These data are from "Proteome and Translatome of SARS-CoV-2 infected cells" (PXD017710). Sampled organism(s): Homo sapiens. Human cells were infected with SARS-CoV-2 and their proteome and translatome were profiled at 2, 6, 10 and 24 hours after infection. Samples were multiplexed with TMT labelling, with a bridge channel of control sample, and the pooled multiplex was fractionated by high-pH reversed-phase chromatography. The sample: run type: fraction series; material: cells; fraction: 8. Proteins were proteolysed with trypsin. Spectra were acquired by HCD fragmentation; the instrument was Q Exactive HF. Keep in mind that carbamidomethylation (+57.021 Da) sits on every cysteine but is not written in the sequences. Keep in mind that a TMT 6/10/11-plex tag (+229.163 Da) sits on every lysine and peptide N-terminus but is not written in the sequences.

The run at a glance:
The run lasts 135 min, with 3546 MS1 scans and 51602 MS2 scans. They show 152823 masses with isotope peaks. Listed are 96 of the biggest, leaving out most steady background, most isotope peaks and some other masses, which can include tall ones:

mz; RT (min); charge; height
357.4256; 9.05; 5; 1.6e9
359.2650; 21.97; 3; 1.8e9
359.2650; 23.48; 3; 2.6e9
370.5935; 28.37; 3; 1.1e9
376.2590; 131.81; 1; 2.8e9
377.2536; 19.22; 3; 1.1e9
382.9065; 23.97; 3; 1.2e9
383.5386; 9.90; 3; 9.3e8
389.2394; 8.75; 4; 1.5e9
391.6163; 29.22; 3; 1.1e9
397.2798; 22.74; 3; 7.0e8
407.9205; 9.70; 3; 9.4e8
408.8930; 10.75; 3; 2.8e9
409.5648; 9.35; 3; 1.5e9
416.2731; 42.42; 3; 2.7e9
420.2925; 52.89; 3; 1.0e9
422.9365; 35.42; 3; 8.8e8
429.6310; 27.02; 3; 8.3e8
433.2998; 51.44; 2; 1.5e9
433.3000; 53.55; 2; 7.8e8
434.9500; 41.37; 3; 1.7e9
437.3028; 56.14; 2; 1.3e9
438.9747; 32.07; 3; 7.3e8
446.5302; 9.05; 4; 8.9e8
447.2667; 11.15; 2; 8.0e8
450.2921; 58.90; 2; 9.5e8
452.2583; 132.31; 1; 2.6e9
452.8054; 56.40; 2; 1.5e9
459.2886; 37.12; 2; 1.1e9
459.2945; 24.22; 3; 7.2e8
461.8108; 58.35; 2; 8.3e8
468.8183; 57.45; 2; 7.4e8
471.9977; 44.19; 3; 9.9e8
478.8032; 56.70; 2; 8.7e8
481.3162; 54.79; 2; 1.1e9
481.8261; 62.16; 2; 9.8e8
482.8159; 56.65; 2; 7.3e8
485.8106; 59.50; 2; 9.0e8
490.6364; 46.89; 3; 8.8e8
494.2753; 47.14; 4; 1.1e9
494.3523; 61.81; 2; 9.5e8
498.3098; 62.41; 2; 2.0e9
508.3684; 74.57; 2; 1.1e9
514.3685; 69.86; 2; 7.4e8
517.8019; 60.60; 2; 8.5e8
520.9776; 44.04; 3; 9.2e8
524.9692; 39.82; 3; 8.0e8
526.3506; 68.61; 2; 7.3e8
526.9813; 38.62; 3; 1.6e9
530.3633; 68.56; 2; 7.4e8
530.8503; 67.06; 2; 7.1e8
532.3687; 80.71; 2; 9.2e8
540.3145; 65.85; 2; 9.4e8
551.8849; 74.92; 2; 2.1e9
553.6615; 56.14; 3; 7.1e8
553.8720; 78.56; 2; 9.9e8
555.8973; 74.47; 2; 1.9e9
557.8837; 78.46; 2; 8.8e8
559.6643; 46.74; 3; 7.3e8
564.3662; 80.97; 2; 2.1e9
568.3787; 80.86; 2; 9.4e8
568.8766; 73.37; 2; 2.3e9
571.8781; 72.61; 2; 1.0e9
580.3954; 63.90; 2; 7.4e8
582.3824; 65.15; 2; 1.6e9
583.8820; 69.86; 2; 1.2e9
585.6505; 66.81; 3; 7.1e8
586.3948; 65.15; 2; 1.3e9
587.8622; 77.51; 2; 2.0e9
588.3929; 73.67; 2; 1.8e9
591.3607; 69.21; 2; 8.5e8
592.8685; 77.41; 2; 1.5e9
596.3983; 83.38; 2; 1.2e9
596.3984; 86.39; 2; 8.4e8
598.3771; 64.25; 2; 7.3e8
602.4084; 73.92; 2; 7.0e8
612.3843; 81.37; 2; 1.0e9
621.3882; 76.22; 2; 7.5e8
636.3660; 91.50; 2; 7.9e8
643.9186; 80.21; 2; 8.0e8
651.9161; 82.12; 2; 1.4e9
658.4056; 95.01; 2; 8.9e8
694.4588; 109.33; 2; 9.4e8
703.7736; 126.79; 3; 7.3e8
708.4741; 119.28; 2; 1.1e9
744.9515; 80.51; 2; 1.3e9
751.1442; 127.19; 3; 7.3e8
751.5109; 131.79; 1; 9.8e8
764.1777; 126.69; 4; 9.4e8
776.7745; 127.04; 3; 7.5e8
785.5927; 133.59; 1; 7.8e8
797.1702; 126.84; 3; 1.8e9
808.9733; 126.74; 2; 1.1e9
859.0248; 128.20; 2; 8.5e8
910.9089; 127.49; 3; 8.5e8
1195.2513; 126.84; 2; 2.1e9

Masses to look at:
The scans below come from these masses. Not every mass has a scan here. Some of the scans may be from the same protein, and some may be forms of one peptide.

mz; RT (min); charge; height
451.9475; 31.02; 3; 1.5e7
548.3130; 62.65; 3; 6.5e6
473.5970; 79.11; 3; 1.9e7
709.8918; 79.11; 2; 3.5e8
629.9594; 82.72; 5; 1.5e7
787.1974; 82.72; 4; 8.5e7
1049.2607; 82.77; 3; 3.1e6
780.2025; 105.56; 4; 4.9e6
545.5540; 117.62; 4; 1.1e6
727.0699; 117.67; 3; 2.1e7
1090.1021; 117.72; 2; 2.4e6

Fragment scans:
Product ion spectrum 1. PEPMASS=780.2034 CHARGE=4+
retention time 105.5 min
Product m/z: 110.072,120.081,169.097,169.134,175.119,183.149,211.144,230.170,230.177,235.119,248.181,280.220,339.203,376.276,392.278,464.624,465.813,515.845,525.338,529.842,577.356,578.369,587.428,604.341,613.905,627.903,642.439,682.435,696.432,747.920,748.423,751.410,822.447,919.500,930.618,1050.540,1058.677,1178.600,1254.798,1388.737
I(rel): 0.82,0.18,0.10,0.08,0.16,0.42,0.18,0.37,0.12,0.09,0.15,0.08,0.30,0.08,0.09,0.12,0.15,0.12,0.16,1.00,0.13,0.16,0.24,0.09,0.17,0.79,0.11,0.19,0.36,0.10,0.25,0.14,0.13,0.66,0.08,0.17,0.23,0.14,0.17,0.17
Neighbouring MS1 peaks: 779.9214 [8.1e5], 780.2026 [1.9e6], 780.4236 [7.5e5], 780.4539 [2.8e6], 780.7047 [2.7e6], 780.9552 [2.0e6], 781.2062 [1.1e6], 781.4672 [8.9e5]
Proposed peptide: KPVFQPVHPIQPIQMPAFTTVQR (prob. 99%)
Assignments: 110.072 imm. H; 120.081 imm. F; 169.097 internal-PA; 175.119 y(1); 183.149 internal-PI-CO; 211.144 internal-PI; 230.170 cleaved tag; 235.119 internal-HP; 339.203 internal-PIQ; 392.278 b(3)^2; 464.624 b(8)^3; 465.813 b(4)^2; 529.842 b(5)^2; 577.356 b(11)^3; 578.369 b(6)^2; 587.428 b(1); 604.341 y(5); 627.903 b(7)^2; 696.432 b(8)^2; 751.410 y(6); 822.447 y(7); 919.500 y(8); 930.618 b(4); 1050.540 y(9); 1058.677 b(5); 1178.600 y(10); 1254.798 b(7); 1388.737 y(12)

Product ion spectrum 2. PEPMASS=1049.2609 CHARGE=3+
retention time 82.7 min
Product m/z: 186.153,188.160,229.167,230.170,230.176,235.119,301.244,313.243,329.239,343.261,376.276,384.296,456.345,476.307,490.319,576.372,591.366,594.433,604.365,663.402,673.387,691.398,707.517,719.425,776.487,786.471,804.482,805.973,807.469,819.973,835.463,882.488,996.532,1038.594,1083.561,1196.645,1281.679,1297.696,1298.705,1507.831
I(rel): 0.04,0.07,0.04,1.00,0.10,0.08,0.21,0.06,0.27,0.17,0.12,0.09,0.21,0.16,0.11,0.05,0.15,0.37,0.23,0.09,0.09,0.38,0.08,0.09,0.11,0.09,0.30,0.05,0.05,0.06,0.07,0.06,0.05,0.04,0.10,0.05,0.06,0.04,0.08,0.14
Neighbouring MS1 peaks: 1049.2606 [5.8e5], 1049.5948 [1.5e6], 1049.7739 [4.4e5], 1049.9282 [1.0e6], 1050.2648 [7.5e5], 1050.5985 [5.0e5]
Proposed peptide: VFQSLPHENKPLTLSNYQTNK (prob. 99%)
Assignments: 230.170 cleaved tag; 235.119 internal-PH; 301.244 a(1); 329.239 b(1); 376.276 y(1); 476.307 b(2); 490.319 y(2); 576.372 a(3); 591.366 y(3); 604.365 b(3); 663.402 a(4); 673.387 b(4)-H2O; 691.398 b(4); 719.425 y(4); 776.487 a(5); 786.471 b(5)-H2O; 804.482 b(5); 819.973 b(10)^2; 835.463 internal-PHENK; 882.488 y(5); 996.532 y(6); 1038.594 b(7); 1083.561 y(7); 1196.645 y(8); 1281.679 b(9); 1297.696 y(9); 1507.831 y(11)

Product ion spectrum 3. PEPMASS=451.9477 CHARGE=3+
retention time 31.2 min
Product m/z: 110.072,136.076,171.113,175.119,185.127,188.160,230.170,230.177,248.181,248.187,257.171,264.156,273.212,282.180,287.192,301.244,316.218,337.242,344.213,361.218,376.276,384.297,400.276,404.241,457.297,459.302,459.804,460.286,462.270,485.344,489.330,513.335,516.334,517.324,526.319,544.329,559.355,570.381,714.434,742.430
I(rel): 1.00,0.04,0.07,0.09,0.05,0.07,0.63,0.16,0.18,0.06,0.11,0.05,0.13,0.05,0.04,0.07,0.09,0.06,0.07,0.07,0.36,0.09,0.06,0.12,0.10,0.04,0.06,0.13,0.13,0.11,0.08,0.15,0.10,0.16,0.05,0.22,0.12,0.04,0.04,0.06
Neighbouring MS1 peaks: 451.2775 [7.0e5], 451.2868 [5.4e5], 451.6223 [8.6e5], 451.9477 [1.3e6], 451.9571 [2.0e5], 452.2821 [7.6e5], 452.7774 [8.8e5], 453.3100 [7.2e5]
Proposed peptide: GLGSPTVHK (prob. 99%)
Assignments: 110.072 imm. H; 171.113 internal-LG; 230.170 cleaved tag; 257.171 y(2)^2; 287.192 b(1); 376.276 y(1); 400.276 b(2); 457.297 b(3); 513.335 y(2); 516.334 a(4); 526.319 b(4)-H2O; 544.329 b(4); 714.434 a(6); 742.430 b(6)

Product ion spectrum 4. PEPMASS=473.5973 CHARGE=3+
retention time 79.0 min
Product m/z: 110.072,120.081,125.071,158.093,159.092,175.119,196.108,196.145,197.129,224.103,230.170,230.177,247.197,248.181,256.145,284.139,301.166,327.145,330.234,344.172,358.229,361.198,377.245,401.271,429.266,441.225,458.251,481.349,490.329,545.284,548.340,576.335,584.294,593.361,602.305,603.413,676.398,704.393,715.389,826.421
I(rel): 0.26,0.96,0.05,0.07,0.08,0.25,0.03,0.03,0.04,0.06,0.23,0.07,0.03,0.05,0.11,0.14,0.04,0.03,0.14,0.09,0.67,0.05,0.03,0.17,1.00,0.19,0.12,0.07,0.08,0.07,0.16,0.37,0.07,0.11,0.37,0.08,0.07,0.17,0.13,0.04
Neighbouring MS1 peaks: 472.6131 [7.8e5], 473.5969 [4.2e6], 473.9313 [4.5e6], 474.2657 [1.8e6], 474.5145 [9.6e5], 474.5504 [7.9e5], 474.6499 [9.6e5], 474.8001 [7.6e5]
Proposed peptide: QAFQIGSPWR (prob. 99%)
Assignments: 120.081 imm. F; 158.093 y(1)-NH3; 159.092 imm. W; 175.119 y(1); 230.170 cleaved tag; 256.145 internal-PW-CO; 284.139 internal-PW; 330.234 a(1); 344.172 y(2)-NH3; 358.229 b(1); 361.198 y(2); 401.271 a(2); 429.266 b(2); 441.225 y(3)-NH3; 458.251 y(3); 545.284 y(4); 548.340 a(3); 576.335 b(3); 584.294 y(5)-H2O; 602.305 y(5); 676.398 a(4); 704.393 b(4); 715.389 y(6); 826.421 y(7)-NH3

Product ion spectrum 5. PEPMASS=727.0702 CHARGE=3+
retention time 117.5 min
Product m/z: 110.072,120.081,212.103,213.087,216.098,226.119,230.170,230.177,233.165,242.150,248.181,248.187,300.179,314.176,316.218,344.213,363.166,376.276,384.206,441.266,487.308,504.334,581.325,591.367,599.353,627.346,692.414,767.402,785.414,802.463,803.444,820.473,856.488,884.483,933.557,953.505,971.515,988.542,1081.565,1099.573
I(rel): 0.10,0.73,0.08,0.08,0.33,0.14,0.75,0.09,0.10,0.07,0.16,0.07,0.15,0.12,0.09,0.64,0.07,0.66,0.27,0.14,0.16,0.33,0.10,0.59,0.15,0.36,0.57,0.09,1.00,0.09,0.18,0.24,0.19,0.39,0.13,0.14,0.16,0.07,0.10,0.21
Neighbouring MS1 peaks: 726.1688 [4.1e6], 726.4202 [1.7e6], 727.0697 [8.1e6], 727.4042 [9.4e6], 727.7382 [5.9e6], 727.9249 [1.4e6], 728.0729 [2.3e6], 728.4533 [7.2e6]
Proposed peptide: NPWTGVSQFLQTSQK (prob. 99%)
Assignments: 120.081 imm. F; 216.098 internal-SQ; 230.170 cleaved tag; 242.150 internal-LQ; 316.218 a(1); 344.213 b(1); 363.166 internal-SQF; 376.276 y(1); 441.266 b(2); 487.308 y(2)-NH3; 504.334 y(2); 591.367 y(3); 599.353 a(3); 627.346 b(3); 692.414 y(4); 767.402 b(5)-H2O; 785.414 b(5); 802.463 y(5)-H2O; 803.444 y(5)-NH3; 820.473 y(5); 856.488 a(6); 884.483 b(6); 933.557 y(6); 953.505 b(7)-H2O; 971.515 b(7); 1081.565 b(8)-H2O; 1099.573 b(8)

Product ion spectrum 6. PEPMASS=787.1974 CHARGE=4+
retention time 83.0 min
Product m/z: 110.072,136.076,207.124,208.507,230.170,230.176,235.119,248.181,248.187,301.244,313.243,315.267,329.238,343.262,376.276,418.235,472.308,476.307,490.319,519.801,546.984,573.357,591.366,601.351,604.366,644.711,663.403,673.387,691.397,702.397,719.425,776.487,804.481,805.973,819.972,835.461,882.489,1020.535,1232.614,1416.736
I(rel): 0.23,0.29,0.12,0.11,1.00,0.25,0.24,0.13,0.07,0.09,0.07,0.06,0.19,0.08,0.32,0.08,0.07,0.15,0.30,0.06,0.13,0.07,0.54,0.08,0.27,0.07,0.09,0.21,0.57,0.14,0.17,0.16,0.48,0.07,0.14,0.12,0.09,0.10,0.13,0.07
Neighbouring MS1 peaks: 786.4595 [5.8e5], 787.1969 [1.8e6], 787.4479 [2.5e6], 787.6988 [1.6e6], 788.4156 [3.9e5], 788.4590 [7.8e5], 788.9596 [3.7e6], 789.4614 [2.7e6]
Same neutral mass as scan 2, at another charge and at about the same time. The peaks in common include that scan's b(4), b(5), b(10)^2, y(1), y(2), y(3), y(4) and y(5).
Proposed peptide: VFQSLPHENKPLTLSNYQTNK (prob. 99%)
Assignments: 110.072 imm. H; 136.076 imm. Y; 207.124 internal-PH-CO; 230.170 cleaved tag; 235.119 internal-PH; 301.244 a(1); 329.238 b(1); 376.276 y(1); 472.308 y(2)-H2O; 476.307 b(2); 490.319 y(2); 519.801 b(7)^2; 546.984 b(10)^3; 573.357 y(3)-H2O; 591.366 y(3); 601.351 internal-ENK; 604.366 b(3); 663.403 a(4); 673.387 b(4)-H2O; 691.397 b(4); 702.397 y(4)-NH3; 719.425 y(4); 776.487 a(5); 804.481 b(5); 819.972 b(10)^2; 835.461 internal-PHENK; 882.489 y(5)

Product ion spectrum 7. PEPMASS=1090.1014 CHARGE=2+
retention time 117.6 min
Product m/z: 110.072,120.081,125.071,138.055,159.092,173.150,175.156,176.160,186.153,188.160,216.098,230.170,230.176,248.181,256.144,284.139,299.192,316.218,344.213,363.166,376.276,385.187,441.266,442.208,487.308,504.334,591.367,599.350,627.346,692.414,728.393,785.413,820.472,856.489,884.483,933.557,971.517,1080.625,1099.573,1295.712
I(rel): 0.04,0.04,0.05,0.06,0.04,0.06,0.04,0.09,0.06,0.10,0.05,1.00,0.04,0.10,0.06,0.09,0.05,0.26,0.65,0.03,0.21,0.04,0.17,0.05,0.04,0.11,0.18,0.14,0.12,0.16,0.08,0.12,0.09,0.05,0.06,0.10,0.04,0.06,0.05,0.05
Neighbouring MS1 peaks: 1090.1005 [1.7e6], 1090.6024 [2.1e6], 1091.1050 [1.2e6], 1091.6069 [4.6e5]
Same neutral mass as scan 5, at another charge and at about the same time. Shared peaks include that scan's b(7), b(8), y(1), y(2), y(3), y(4), y(5) and y(6).
Proposed peptide: NPWTGVSQFLQTSQK (prob. 99%)
Assignments: 120.081 imm. F; 159.092 imm. W; 216.098 internal-SQ; 230.170 cleaved tag; 256.144 internal-PW-CO; 284.139 internal-PW; 316.218 a(1); 344.213 b(1); 363.166 internal-SQF; 376.276 y(1); 385.187 internal-PWT; 441.266 b(2); 442.208 internal-PWTG; 487.308 y(2)-NH3; 504.334 y(2); 591.367 y(3); 599.350 a(3); 627.346 b(3); 692.414 y(4); 728.393 b(4); 785.413 b(5); 820.472 y(5); 856.489 a(6); 884.483 b(6); 933.557 y(6); 971.517 b(7); 1080.625 y(7); 1099.573 b(8); 1295.712 y(9)

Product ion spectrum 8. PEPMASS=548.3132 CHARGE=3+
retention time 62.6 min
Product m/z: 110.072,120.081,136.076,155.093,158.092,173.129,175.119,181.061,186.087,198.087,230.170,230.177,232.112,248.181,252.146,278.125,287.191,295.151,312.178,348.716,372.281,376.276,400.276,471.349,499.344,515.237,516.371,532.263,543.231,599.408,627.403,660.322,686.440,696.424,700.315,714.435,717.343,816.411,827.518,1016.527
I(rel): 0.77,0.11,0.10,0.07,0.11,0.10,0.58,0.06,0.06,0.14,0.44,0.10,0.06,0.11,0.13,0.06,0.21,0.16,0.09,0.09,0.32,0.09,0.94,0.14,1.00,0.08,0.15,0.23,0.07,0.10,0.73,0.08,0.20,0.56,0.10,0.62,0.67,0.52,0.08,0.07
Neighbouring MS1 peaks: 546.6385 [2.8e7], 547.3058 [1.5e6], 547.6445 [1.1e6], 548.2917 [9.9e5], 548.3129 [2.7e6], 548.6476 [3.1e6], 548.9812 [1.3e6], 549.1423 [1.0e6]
Proposed peptide: GIVQSIVGQGYHR (prob. 99%)
Assignments: 110.072 imm. H; 136.076 imm. Y; 158.092 y(1)-NH3; 175.119 y(1); 186.087 internal-GQ; 230.170 cleaved tag; 287.191 b(1); 295.151 y(2)-NH3; 312.178 y(2); 372.281 a(2); 400.276 b(2); 471.349 a(3); 499.344 b(3); 515.237 y(4)-NH3; 532.263 y(4); 599.408 a(4); 627.403 b(4); 660.322 y(5); 686.440 a(5); 696.424 b(5)-H2O; 700.315 y(6)-NH3; 714.435 b(5); 717.343 y(6); 816.411 y(7); 827.518 b(6); 1016.527 y(9)

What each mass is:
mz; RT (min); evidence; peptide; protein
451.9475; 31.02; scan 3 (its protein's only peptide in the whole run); GLGSPTVHK; FGFR3 (rests on one peptide)
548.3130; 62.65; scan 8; GIVQSIVGQGYHR; CNOT10
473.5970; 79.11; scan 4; QAFQIGSPWR; ALDH1A1
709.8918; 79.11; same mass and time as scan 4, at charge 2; QAFQIGSPWR; ALDH1A1
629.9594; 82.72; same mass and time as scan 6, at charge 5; VFQSLPHENKPLTLSNYQTNK; CSTB
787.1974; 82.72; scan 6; VFQSLPHENKPLTLSNYQTNK; CSTB
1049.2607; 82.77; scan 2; VFQSLPHENKPLTLSNYQTNK; CSTB
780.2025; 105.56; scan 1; KPVFQPVHPIQPIQMPAFTTVQR; CNOT10
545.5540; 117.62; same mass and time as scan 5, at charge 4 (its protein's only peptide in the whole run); NPWTGVSQFLQTSQK; PCYT2 (rests on one peptide)
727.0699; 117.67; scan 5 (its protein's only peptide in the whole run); NPWTGVSQFLQTSQK; PCYT2 (rests on one peptide)
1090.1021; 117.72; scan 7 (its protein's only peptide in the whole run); NPWTGVSQFLQTSQK; PCYT2 (rests on one peptide)

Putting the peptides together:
- Scans 1 and 8: 2 peptides of CCR4-NOT transcription complex subunit 10 (CNOT10, Q9H9A5). These scans cover residues 419-431 and 721-743 of its 744 residues.